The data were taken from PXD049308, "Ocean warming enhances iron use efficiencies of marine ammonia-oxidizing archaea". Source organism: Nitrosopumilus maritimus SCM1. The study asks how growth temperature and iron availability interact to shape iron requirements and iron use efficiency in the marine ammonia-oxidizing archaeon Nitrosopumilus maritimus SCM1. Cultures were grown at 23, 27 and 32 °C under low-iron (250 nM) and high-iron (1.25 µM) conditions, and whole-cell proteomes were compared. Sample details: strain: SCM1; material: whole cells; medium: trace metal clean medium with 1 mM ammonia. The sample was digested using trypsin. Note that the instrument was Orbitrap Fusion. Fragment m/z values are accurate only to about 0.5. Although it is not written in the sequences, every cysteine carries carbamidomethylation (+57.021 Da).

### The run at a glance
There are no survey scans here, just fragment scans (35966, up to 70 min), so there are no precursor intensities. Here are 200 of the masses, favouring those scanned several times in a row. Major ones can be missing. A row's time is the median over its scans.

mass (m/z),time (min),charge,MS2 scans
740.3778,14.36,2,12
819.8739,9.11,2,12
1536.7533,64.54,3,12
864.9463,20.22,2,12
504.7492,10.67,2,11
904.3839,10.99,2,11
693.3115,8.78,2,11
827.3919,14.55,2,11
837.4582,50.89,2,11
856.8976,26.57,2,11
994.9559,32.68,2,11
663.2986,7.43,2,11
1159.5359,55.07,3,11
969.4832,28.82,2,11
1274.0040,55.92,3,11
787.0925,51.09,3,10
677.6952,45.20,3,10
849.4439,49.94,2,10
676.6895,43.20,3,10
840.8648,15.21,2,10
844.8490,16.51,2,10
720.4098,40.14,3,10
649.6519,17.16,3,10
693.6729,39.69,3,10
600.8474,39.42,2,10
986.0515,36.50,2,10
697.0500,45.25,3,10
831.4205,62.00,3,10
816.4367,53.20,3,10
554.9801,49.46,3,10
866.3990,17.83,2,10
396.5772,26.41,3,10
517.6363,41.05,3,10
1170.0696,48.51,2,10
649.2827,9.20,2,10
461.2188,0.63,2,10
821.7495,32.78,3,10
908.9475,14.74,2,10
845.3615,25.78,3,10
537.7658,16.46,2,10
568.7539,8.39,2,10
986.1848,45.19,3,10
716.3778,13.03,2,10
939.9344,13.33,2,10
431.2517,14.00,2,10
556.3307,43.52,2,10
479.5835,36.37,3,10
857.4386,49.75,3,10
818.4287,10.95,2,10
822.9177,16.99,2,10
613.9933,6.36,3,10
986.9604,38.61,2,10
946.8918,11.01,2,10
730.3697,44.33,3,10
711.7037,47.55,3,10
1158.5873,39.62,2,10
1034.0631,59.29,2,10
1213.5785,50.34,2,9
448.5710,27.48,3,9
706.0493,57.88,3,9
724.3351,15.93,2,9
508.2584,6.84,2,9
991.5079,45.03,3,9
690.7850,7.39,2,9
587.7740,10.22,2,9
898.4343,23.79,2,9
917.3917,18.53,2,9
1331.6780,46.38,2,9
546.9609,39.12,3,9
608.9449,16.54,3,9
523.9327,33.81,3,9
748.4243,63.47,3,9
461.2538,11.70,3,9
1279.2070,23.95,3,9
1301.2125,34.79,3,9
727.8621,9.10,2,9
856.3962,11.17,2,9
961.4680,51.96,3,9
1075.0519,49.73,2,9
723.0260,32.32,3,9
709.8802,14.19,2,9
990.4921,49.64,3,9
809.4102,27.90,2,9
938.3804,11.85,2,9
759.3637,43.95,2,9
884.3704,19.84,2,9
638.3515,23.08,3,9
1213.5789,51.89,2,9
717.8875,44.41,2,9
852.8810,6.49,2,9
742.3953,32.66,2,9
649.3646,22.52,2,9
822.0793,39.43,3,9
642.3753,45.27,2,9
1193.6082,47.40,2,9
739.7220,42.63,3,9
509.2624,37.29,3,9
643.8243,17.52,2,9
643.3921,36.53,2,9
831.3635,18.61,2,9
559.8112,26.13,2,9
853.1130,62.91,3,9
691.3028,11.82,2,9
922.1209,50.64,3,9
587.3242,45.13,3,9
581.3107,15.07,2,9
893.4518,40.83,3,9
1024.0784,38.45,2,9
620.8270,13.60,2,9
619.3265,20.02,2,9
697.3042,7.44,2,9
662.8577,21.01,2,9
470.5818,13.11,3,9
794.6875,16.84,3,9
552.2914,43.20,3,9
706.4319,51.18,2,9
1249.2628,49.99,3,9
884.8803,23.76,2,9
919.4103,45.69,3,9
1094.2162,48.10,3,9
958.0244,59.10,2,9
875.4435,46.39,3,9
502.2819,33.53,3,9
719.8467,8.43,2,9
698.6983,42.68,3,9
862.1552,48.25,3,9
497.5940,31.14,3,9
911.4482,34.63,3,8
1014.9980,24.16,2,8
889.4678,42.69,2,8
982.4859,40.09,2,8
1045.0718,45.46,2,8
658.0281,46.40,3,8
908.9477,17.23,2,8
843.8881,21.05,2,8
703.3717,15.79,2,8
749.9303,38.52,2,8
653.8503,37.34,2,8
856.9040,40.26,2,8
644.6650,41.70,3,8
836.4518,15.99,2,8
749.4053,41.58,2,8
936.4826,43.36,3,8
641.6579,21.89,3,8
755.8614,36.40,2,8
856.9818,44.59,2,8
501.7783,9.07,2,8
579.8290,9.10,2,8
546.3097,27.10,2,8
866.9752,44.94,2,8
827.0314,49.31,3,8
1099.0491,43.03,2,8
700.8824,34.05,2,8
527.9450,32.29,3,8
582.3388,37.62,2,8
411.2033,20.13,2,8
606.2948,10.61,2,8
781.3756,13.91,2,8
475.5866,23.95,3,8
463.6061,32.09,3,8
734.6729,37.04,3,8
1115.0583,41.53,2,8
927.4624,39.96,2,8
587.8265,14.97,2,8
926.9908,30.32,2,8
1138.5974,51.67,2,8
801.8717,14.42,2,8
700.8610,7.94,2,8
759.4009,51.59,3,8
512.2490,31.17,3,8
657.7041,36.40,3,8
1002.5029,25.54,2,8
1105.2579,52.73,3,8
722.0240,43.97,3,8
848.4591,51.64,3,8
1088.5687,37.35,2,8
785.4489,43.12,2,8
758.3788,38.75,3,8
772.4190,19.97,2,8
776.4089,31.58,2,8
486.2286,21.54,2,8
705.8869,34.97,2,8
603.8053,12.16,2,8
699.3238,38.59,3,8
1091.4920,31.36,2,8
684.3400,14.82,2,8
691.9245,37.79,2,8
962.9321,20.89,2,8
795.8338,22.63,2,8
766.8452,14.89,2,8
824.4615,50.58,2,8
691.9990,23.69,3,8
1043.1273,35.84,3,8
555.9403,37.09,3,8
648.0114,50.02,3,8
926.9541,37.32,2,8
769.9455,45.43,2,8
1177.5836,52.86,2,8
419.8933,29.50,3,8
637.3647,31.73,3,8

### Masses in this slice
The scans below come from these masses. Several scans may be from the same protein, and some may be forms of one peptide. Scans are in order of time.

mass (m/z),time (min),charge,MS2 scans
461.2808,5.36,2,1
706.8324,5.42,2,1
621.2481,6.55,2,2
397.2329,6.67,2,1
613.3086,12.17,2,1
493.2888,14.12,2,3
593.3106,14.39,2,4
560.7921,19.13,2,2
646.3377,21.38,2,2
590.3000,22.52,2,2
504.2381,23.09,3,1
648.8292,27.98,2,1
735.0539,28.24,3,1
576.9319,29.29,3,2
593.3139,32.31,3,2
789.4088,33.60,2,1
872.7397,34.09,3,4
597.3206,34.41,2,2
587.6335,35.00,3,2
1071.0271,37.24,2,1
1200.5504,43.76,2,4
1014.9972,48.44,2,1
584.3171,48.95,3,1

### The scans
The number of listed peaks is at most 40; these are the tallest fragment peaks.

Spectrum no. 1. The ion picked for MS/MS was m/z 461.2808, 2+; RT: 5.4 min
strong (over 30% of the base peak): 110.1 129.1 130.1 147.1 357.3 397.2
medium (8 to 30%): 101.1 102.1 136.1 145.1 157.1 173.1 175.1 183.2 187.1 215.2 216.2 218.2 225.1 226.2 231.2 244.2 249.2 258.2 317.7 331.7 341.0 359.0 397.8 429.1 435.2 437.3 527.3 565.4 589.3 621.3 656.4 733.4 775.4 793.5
Shortlist:
1. KHEGIPIK, high
Peak annotations: y1 147.1, y3 357.3, y5 527.3, y6 656.4, y7 793.5, y7²⁺ 397.2, b5 565.4, b7 775.4, y1-H2O 129.1, b2-NH3 249.2, b4-NH3 435.2, a1 101.1, immonium H 110.1

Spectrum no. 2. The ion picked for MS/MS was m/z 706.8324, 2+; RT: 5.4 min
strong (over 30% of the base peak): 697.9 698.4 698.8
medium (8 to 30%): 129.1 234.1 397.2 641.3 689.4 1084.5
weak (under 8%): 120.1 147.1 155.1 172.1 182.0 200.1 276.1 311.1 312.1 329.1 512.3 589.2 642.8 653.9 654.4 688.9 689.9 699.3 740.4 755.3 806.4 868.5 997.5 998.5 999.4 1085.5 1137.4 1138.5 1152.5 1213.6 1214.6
Shortlist:
1. QAESEKVEDYSK, high
Peak annotations: y1 147.1, y2 234.1, y3 397.2, y4 512.3, y5 641.3, y6 740.4, y7 868.5, y8 997.5, y9 1084.5, y10 1213.6, y11²⁺ 642.8, b2 200.1, b3 329.1, y1-H2O 129.1, b2-H2O 182.0, b3-H2O 311.1, b3-NH3 312.1, b7-NH3 755.3, b9-NH3 999.4, a2 172.1, prec-H2O²⁺ 697.9, y9 isotope 1085.5, y10 isotope 1214.6

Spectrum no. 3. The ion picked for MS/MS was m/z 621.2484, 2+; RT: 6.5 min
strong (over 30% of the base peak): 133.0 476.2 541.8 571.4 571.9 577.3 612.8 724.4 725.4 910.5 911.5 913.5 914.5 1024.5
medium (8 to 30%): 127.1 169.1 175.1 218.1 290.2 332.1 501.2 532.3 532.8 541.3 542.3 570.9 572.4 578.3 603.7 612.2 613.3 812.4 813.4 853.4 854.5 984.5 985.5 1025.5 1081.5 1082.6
Shortlist:
1. CGNGEFTGEDR, high
Peak annotations: y1 175.1, y2 290.2, y4 476.2, y5 577.3, y6 724.4, y7 853.4, y8 910.5, y9 1024.5, y10 1081.5, y10²⁺ 541.3, b2 218.1, b3 332.1, y10-H2O²⁺ 532.3, b5-NH3 501.2, a1 133.0, prec-H2O²⁺ 612.2, y5 isotope 578.3, y6 isotope 725.4, y7 isotope 854.5, y8 isotope 911.5, y9 isotope 1025.5, y10 isotope 1082.6

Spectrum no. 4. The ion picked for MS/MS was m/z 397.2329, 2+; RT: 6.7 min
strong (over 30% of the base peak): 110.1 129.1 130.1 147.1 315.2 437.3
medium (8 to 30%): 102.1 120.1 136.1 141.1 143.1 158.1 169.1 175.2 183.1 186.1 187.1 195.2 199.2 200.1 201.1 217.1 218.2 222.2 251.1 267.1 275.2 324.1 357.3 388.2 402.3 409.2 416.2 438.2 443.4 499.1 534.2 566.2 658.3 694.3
Against scan 1, this peptide measures about 128.10 Da lighter. The peaks in common include that scan's y1 and y3. Shifted by that mass: that scan's b5 to 437.3 (b4 here).
Shortlist:
1. HEGIPIK, high
Peak annotations: y1 147.1, y3 357.3, b2 267.1, b3 324.1, b4 437.3, b5 534.2, y1-H2O 129.1, a4 409.2, prec-H2O²⁺ 388.2, b4 isotope 438.2

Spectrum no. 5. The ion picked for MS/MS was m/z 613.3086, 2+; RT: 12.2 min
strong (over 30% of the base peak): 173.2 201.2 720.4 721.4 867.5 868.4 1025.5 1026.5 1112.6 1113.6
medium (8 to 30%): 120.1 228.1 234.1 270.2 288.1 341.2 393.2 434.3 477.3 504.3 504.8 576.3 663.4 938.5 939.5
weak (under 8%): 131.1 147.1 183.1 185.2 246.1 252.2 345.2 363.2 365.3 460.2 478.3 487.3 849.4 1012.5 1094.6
Shortlist:
1. ISSAFGSVNESK, high
Peak annotations: y1 147.1, y2 234.1, y3 363.2, y4 477.3, y5 576.3, y6 663.4, y7 720.4, y8 867.5, y8²⁺ 434.3, y9 938.5, y10 1025.5, y11 1112.6, b2 201.2, b3 288.1, y3-H2O 345.2, y4-NH3 460.2, y8-H2O 849.4, y10-H2O²⁺ 504.3, y11-H2O 1094.6, b2-H2O 183.1, b3-H2O 270.2, b4-H2O 341.2, a2 173.2, immonium F 120.1, y7 isotope 721.4, y8 isotope 868.4, y9 isotope 939.5, y10 isotope 1026.5, y11 isotope 1113.6

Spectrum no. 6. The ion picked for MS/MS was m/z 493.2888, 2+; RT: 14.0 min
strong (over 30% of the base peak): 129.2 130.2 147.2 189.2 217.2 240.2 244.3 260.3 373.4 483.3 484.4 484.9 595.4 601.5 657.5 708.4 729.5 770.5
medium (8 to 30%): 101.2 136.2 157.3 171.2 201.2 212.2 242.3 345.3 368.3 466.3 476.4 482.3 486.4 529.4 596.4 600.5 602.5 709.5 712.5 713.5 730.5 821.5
Shortlist:
1. QQQDILLK, high
Peak annotations: y1 147.2, y2 260.3, y3 373.4, y4 486.4, y5 601.5, y6 729.5, y1-H2O 129.2, y2-H2O 242.3, y6-NH3 712.5, b2-NH3 240.2, b3-NH3 368.3, b4-H2O 482.3, b4-NH3 483.3, b5-H2O 595.4, b6-H2O 708.4, b7-H2O 821.5, a1 101.2, prec-H2O²⁺ 484.4, y5 isotope 602.5, y6-NH3 isotope 713.5, y6 isotope 730.5

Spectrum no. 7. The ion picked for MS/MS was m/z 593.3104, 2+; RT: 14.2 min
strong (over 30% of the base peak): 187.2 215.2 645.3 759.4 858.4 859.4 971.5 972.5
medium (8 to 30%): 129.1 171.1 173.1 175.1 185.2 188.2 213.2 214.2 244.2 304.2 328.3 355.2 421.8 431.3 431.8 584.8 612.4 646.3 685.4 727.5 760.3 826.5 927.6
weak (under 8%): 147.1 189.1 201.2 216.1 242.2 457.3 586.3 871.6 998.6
Shortlist:
1. TIIVNPEDER, high
Peak annotations: y1 175.1, y2 304.2, y5 645.3, y6 759.4, y7 858.4, y8 971.5, b2 215.2, b3 328.3, a2 187.2, y5 isotope 646.3, y6 isotope 760.3, y7 isotope 859.4, y8 isotope 972.5

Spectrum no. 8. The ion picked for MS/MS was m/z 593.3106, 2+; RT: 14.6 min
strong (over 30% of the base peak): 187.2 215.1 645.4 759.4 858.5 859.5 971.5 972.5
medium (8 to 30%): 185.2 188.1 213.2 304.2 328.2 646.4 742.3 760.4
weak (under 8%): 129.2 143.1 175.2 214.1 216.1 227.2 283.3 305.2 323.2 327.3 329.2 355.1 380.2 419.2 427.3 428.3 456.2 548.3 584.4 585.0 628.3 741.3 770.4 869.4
Same precursor as scan 7 and at about the same time. Recurring here: scan 7's b2, b3, y1, y2, y5, y6, y7 and y8.
Shortlist:
1. TIIVNPEDER, high
Peak annotations: y1 175.2, y2 304.2, y3 419.2, y4 548.3, y5 645.4, y5²⁺ 323.2, y6 759.4, y6²⁺ 380.2, y7 858.5, y8 971.5, b2 215.1, b3 328.2, b4 427.3, y5-NH3 628.3, y6-H2O 741.3, y6-NH3 742.3, a2 187.2, prec-H2O²⁺ 584.4, y5 isotope 646.4, y6 isotope 760.4, y7 isotope 859.5, y8 isotope 972.5

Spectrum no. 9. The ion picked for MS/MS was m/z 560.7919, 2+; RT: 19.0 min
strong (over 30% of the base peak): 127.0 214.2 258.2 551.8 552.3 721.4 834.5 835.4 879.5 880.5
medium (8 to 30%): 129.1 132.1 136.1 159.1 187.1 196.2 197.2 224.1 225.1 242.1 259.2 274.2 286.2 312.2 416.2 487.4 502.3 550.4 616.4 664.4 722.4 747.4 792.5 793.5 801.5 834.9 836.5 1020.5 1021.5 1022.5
Shortlist:
1. QLSAGNFEVR, high
Peak annotations: y2 274.2, y4 550.4, y5 664.4, y6 721.4, y7 792.5, y8 879.5, b2 242.1, b2-H2O 224.1, b3-NH3 312.2, a2 214.2, prec-H2O²⁺ 551.8, y6 isotope 722.4, y7 isotope 793.5, y8 isotope 880.5

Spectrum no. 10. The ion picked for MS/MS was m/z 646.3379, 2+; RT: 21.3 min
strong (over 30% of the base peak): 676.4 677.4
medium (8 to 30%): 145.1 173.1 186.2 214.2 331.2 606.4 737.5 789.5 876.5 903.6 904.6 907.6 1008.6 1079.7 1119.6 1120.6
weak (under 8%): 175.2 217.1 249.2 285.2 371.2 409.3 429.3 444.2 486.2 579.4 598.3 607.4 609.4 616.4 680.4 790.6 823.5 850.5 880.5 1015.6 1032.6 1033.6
Shortlist:
1. TASENLPGLAYR, high
Peak annotations: y1 175.2, y3 409.3, y5 579.4, y6 676.4, y7 789.5, y8 903.6, y9 1032.6, y10 1119.6, b2 173.1, b6 616.4, y9-NH3 1015.6, b4-H2O 371.2, b5-NH3 486.2, b6-H2O 598.3, a2 145.1, y6 isotope 677.4, y7 isotope 790.6, y8 isotope 904.6, y9 isotope 1033.6, y10 isotope 1120.6

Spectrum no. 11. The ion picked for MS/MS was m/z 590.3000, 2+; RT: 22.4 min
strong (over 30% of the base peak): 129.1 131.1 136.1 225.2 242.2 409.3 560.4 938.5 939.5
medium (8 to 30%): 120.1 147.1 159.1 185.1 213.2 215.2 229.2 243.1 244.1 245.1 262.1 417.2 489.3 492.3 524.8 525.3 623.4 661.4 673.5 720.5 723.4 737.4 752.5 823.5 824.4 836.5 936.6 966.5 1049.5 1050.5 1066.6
Shortlist:
1. LQDAETIFDK, high
Peak annotations: y1 147.1, y2 262.1, y3 409.3, y5 623.4, y6 752.5, y7 823.5, y8 938.5, y9 1066.6, b2 242.2, y1-H2O 129.1, y2-H2O 244.1, y2-NH3 245.1, y9-NH3 1049.5, b2-NH3 225.2, immonium F 120.1, y8 isotope 939.5, y9-NH3 isotope 1050.5

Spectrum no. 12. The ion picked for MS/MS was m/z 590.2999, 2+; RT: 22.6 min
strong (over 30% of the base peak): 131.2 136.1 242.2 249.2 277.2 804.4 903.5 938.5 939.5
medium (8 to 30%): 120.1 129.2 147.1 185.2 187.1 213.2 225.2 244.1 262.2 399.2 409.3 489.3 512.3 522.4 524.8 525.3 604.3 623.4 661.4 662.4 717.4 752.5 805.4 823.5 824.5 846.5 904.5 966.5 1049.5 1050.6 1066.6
Same precursor as scan 11 and at about the same time. The peaks in common include that scan's y1, y2, y3, y5, y6, y7, y8 and y9.
Shortlist:
1. LQDAETIFDK, high
Peak annotations: y1 147.1, y2 262.2, y3 409.3, y4 522.4, y5 623.4, y6 752.5, y7 823.5, y8 938.5, y9 1066.6, b2 242.2, y1-H2O 129.2, y2-H2O 244.1, y9-NH3 1049.5, y9-H2O²⁺ 524.8, b2-NH3 225.2, immonium F 120.1, y7 isotope 824.5, y8 isotope 939.5

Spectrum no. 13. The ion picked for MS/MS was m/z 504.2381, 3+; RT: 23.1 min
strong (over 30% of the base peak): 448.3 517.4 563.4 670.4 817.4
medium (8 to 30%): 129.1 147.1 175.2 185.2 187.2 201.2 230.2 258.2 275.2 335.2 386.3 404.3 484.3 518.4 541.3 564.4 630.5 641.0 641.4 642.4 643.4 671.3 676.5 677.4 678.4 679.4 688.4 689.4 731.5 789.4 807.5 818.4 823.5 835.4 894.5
Shortlist:
1. ETDRGEFLDLCR, high
Peak annotations: y1 175.2, y2 335.2, y3 448.3, y4 563.4, y5 676.5, y6 823.5, y10²⁺ 641.0, b6 688.4, b7 835.4, b4-H2O 484.3, b5-H2O 541.3, b6-H2O 670.4, b7-H2O 817.4, y4 isotope 564.4, b6-H2O isotope 671.3, y5 isotope 677.4, b6 isotope 689.4, b7-H2O isotope 818.4

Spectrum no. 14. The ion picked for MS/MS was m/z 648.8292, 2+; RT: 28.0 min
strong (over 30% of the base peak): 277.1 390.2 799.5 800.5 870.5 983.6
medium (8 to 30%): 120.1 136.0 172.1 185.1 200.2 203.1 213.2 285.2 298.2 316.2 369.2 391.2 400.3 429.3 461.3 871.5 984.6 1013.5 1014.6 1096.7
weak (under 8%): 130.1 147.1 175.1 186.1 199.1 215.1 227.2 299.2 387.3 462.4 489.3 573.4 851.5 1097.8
Shortlist: no peptide assigned

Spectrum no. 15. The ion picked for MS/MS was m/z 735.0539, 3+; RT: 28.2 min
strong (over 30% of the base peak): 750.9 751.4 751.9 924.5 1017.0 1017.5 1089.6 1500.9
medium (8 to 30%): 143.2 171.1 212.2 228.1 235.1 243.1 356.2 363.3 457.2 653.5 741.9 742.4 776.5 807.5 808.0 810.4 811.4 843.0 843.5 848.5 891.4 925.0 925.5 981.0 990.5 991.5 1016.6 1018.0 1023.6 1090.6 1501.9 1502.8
Shortlist:
1. INQYALPNTVVVDHSIYEK, high
Peak annotations: y6 776.5, y7 891.4, y8 990.5, y9 1089.6, y13 1500.9, y13²⁺ 750.9, y14²⁺ 807.5, y15²⁺ 843.0, y16²⁺ 924.5, b2 228.1, b3 356.2, y13-H2O²⁺ 741.9, y8 isotope 991.5, y9 isotope 1090.6, y13 isotope 1501.9

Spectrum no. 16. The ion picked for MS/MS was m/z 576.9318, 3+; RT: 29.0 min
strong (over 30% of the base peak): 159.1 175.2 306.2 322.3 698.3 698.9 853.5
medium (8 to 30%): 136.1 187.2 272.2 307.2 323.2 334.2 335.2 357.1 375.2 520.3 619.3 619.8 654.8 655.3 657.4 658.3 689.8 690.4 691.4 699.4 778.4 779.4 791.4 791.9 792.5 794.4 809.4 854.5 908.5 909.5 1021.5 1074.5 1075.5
Shortlist:
1. FWSASEINHGYDFR, high
Peak annotations: y1 175.2, y2 322.3, y5 657.4, y6 794.4, y7 908.5, y8 1021.5, y10²⁺ 619.3, y11²⁺ 654.8, y12²⁺ 698.3, y13²⁺ 791.4, b2 334.2, a2 306.2, immonium Y 136.1, immonium W 159.1, y5 isotope 658.3, y7 isotope 909.5

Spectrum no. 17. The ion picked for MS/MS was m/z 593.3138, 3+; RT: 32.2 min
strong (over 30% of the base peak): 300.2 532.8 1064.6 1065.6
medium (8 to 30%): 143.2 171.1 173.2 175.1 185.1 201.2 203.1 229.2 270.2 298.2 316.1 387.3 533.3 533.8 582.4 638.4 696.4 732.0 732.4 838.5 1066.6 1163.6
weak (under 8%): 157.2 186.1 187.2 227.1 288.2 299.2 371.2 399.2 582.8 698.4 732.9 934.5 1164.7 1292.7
Shortlist:
1. DSIAVEVPESLSEFKK, high
Peak annotations: y5 638.4, y7 838.5, y9 1064.6, y9²⁺ 532.8, y10 1163.6, y10²⁺ 582.4, y11 1292.7, y13²⁺ 732.0, b2 203.1, b3 316.1, b4 387.3, b2-H2O 185.1, b3-H2O 298.2, a2 175.1, a3 288.2, y12²⁺ or b7-H2O 696.4, y9 isotope 1065.6, y10 isotope 1164.7

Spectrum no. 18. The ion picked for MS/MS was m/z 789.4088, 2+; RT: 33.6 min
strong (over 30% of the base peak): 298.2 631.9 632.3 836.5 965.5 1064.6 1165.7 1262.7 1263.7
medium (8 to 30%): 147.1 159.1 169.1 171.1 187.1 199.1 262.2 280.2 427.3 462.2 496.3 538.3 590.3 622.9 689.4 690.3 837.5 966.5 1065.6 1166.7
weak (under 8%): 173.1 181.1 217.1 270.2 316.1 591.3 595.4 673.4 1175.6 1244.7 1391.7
Shortlist:
1. VSEPTVEFVQSLDK, high
Peak annotations: y1 147.1, y2 262.2, y4 462.2, y5 590.3, y6 689.4, y7 836.5, y8 965.5, y9 1064.6, y10 1165.7, y11 1262.7, y11²⁺ 631.9, y12 1391.7, b2 187.1, b3 316.1, y11-H2O 1244.7, y11-H2O²⁺ 622.9, b2-H2O 169.1, b3-H2O 298.2, b5-H2O 496.3, b6-H2O 595.4, a2 159.1, a11 1175.6, y5 isotope 591.3, y6 isotope 690.3, y7 isotope 837.5, y8 isotope 966.5, y9 isotope 1065.6, y10 isotope 1166.7, y11 isotope 1263.7

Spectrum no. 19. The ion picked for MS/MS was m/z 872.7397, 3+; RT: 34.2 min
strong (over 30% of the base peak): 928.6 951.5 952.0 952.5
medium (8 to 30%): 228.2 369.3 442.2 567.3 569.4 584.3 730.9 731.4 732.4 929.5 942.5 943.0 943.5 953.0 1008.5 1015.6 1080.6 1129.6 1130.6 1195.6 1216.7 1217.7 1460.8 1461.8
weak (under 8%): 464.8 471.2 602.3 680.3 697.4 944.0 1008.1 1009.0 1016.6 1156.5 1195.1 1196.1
Shortlist:
1. INDDGSIPDDNPFSNSPVYSLGHR, fairly high
Peak annotations: y3 369.3, y5 569.4, y6 732.4, y8 928.6, y8²⁺ 464.8, y9 1015.6, y10 1129.6, y11 1216.7, y13 1460.8, y13²⁺ 730.9, y17²⁺ 951.5, y18²⁺ 1008.1, y22²⁺ 1195.1, b2 228.2, b6 602.3, b11 1156.5, y17-H2O²⁺ 942.5, b6-H2O 584.3, b7-H2O 697.4, y8 isotope 929.5, y9 isotope 1016.6, y10 isotope 1130.6, y11 isotope 1217.7, y13 isotope 1461.8

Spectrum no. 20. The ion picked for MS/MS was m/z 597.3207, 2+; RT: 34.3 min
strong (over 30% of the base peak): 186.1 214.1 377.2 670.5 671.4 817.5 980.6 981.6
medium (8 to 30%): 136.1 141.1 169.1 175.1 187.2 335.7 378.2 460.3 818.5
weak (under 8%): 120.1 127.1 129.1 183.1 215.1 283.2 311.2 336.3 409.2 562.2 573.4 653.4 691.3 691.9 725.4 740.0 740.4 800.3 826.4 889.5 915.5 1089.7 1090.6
Shortlist:
1. NVYFPIGIDR, high
Peak annotations: y1 175.1, y4 460.3, y5 573.4, y6 670.5, y6²⁺ 335.7, y7 817.5, y7²⁺ 409.2, y8 980.6, b2 214.1, b3 377.2, y6-NH3 653.4, a2 186.1, immonium F 120.1, immonium Y 136.1, b3 isotope 378.2, y6 isotope 671.4, y7 isotope 818.5, y8 isotope 981.6

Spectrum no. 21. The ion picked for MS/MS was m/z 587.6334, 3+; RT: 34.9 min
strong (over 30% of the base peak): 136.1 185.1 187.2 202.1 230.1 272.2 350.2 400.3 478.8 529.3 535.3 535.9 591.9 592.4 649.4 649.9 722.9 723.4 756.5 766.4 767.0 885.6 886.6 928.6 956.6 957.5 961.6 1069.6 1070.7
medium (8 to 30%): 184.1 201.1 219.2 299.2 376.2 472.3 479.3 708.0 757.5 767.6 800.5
Shortlist:
1. NDSFDILAENLEKPR, high
Peak annotations: y2 272.2, y3 400.3, y3²⁺ 201.1, y4 529.3, y6 756.5, y7 885.6, y8 956.6, y8²⁺ 478.8, y9 1069.6, y9²⁺ 535.3, y10²⁺ 591.9, y11²⁺ 649.4, y12²⁺ 722.9, y13²⁺ 766.4, b2 230.1, b3-H2O 299.2, a2 202.1, y6 isotope 757.5, y7 isotope 886.6, y8 isotope 957.5, y9 isotope 1070.7

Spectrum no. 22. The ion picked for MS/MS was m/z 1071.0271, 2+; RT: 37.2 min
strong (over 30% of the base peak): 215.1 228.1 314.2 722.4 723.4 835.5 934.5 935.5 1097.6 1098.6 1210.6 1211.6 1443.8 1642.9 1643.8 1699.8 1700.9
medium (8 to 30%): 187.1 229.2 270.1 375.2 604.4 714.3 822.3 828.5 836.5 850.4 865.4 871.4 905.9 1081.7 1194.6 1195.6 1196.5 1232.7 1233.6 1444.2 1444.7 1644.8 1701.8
Shortlist:
1. DVVQGPDGYLYVITSNTDGK, fairly high
Peak annotations: y7 722.4, y8 835.5, y9 934.5, y10 1097.6, y11 1210.6, y15 1642.9, y15²⁺ 822.3, y16 1699.8, y16²⁺ 850.4, b2 215.1, b3 314.2, a2 or y2-NH3 187.1, y17-H2O²⁺ or y17-NH3²⁺ 905.9, y7 isotope 723.4, y8 isotope 836.5, y9 isotope 935.5, y10 isotope 1098.6, y11 isotope 1211.6, y15 isotope 1643.8

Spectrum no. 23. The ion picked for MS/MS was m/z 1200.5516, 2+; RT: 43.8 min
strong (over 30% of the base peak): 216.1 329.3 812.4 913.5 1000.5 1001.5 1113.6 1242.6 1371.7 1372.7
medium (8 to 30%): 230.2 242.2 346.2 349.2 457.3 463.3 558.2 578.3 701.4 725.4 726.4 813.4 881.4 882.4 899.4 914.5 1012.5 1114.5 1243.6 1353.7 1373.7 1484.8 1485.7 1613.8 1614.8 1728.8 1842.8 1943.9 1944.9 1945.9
Shortlist:
1. TNIQTNDEIEELSTSFDNMAK, high
Peak annotations: y3 349.2, y4 463.3, y5 578.3, y6 725.4, y7 812.4, y8 913.5, y9 1000.5, y10 1113.6, y11 1242.6, y12 1371.7, y13 1484.8, y14 1613.8, y15 1728.8, y16 1842.8, y17 1943.9, b2 216.1, b3 329.3, b4 457.3, b5 558.2, y12-H2O 1353.7, b8-NH3 899.4, b9-NH3 1012.5, y6 isotope 726.4, y7 isotope 813.4, y8 isotope 914.5, y9 isotope 1001.5, y10 isotope 1114.5, y11 isotope 1243.6, y12 isotope 1372.7, y13 isotope 1485.7, y14 isotope 1614.8, y17 isotope 1944.9

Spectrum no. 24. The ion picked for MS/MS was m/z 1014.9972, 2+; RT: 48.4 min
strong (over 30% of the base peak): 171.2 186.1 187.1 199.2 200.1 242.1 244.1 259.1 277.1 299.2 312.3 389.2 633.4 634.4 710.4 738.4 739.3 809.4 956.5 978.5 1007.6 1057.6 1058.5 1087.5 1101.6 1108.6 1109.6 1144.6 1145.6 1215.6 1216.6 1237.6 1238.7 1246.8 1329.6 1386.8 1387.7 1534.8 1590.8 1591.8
Shortlist:
1. MMISESIFLENTPFNQK, low
Peak annotations: y3 389.2, y5 633.4, y10 1237.6

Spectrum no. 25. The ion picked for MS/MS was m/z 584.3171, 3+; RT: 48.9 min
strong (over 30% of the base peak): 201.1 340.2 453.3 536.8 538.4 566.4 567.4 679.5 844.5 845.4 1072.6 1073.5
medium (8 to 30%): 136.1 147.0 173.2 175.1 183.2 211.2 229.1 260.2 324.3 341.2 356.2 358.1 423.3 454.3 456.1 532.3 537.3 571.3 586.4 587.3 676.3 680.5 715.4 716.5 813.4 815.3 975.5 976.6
Shortlist:
1. IPIEIIPMEEYYLK, high
Peak annotations: y1 147.0, y2 260.2, y3 423.3, y4 586.4, y5 715.4, y5²⁺ 358.1, y6 844.5, y7 975.5, y8 1072.6, y8²⁺ 536.8, b2 211.2, b3 324.3, b4 453.3, b5 566.4, b6 679.5, b6²⁺ 340.2, a2 183.2, a5 538.4, immonium Y 136.1, b5 isotope 567.4, y4 isotope 587.3, b6 isotope 680.5, y5 isotope 716.5, y6 isotope 845.4, y8 isotope 1073.5

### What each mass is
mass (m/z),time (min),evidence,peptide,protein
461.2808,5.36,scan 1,KHEGIPIK,histidine kinase (A9A2K6)
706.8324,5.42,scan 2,QAESEKVEDYSK,Valine--tRNA ligase (A9A4R9)
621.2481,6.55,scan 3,CGNGEFTGEDR,Valine--tRNA ligase (A9A4R9)
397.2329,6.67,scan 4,HEGIPIK,histidine kinase (A9A2K6)
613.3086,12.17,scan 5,ISSAFGSVNESK,histidine kinase (A9A2K6)
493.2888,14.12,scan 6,QQQDILLK,histidine kinase (A9A2K6)
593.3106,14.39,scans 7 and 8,TIIVNPEDER,Valine--tRNA ligase (A9A4R9)
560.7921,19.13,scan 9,QLSAGNFEVR,histidine kinase (A9A2K6)
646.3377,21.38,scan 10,TASENLPGLAYR,histidine kinase (A9A2K6)
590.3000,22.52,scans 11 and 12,LQDAETIFDK,Glucose sorbosone dehydrogenase (A9A5X9)
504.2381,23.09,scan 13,ETDRGEFLDLCR,Valine--tRNA ligase (A9A4R9)
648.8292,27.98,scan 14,unknown,-
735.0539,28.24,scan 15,INQYALPNTVVVDHSIYEK,histidine kinase (A9A2K6)
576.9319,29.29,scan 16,FWSASEINHGYDFR,Valine--tRNA ligase (A9A4R9)
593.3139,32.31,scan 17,DSIAVEVPESLSEFKK,Valine--tRNA ligase (A9A4R9)
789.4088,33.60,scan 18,VSEPTVEFVQSLDK,histidine kinase (A9A2K6)
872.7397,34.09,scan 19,INDDGSIPDDNPFSNSPVYSLGHR,Glucose sorbosone dehydrogenase (A9A5X9)
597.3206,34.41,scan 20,NVYFPIGIDR,Valine--tRNA ligase (A9A4R9)
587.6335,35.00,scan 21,NDSFDILAENLEKPR,Glucose sorbosone dehydrogenase (A9A5X9)
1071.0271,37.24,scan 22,DVVQGPDGYLYVITSNTDGK,Glucose sorbosone dehydrogenase (A9A5X9)
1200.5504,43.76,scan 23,TNIQTNDEIEELSTSFDNMAK,histidine kinase (A9A2K6)
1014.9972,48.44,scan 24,MMISESIFLENTPFNQK (uncertain),"histidine kinase (A9A2K6), if the peptide is right"
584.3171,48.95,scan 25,IPIEIIPMEEYYLK,Valine--tRNA ligase (A9A4R9)

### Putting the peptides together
- Scans 1, 4, 5, 6, 9, 10, 15, 18 and 23: 9 peptides of histidine kinase (Nmar_1349, A9A2K6). These scans cover residues 152-165, 333-363, 381-388, 435-442, 483-506 and 526-544 of its 574 residues. Scan 24 may belong here too.
- Scans 2, 3, 7, 8, 13, 16, 17, 20 and 25: 8 peptides of Valine--tRNA ligase (Nmar_1477, A9A4R9). These scans cover residues 75-84, 103-114, 225-234, 347-360, 444-454, 556-569, 711-722 and 747-762 of its 771 residues.
- Scans 11, 12, 19, 21 and 22: 4 peptides of Glucose sorbosone dehydrogenase (Nmar_1561, A9A5X9). These scans cover residues 39-53, 138-147, 194-217 and 329-348 of its 363 residues.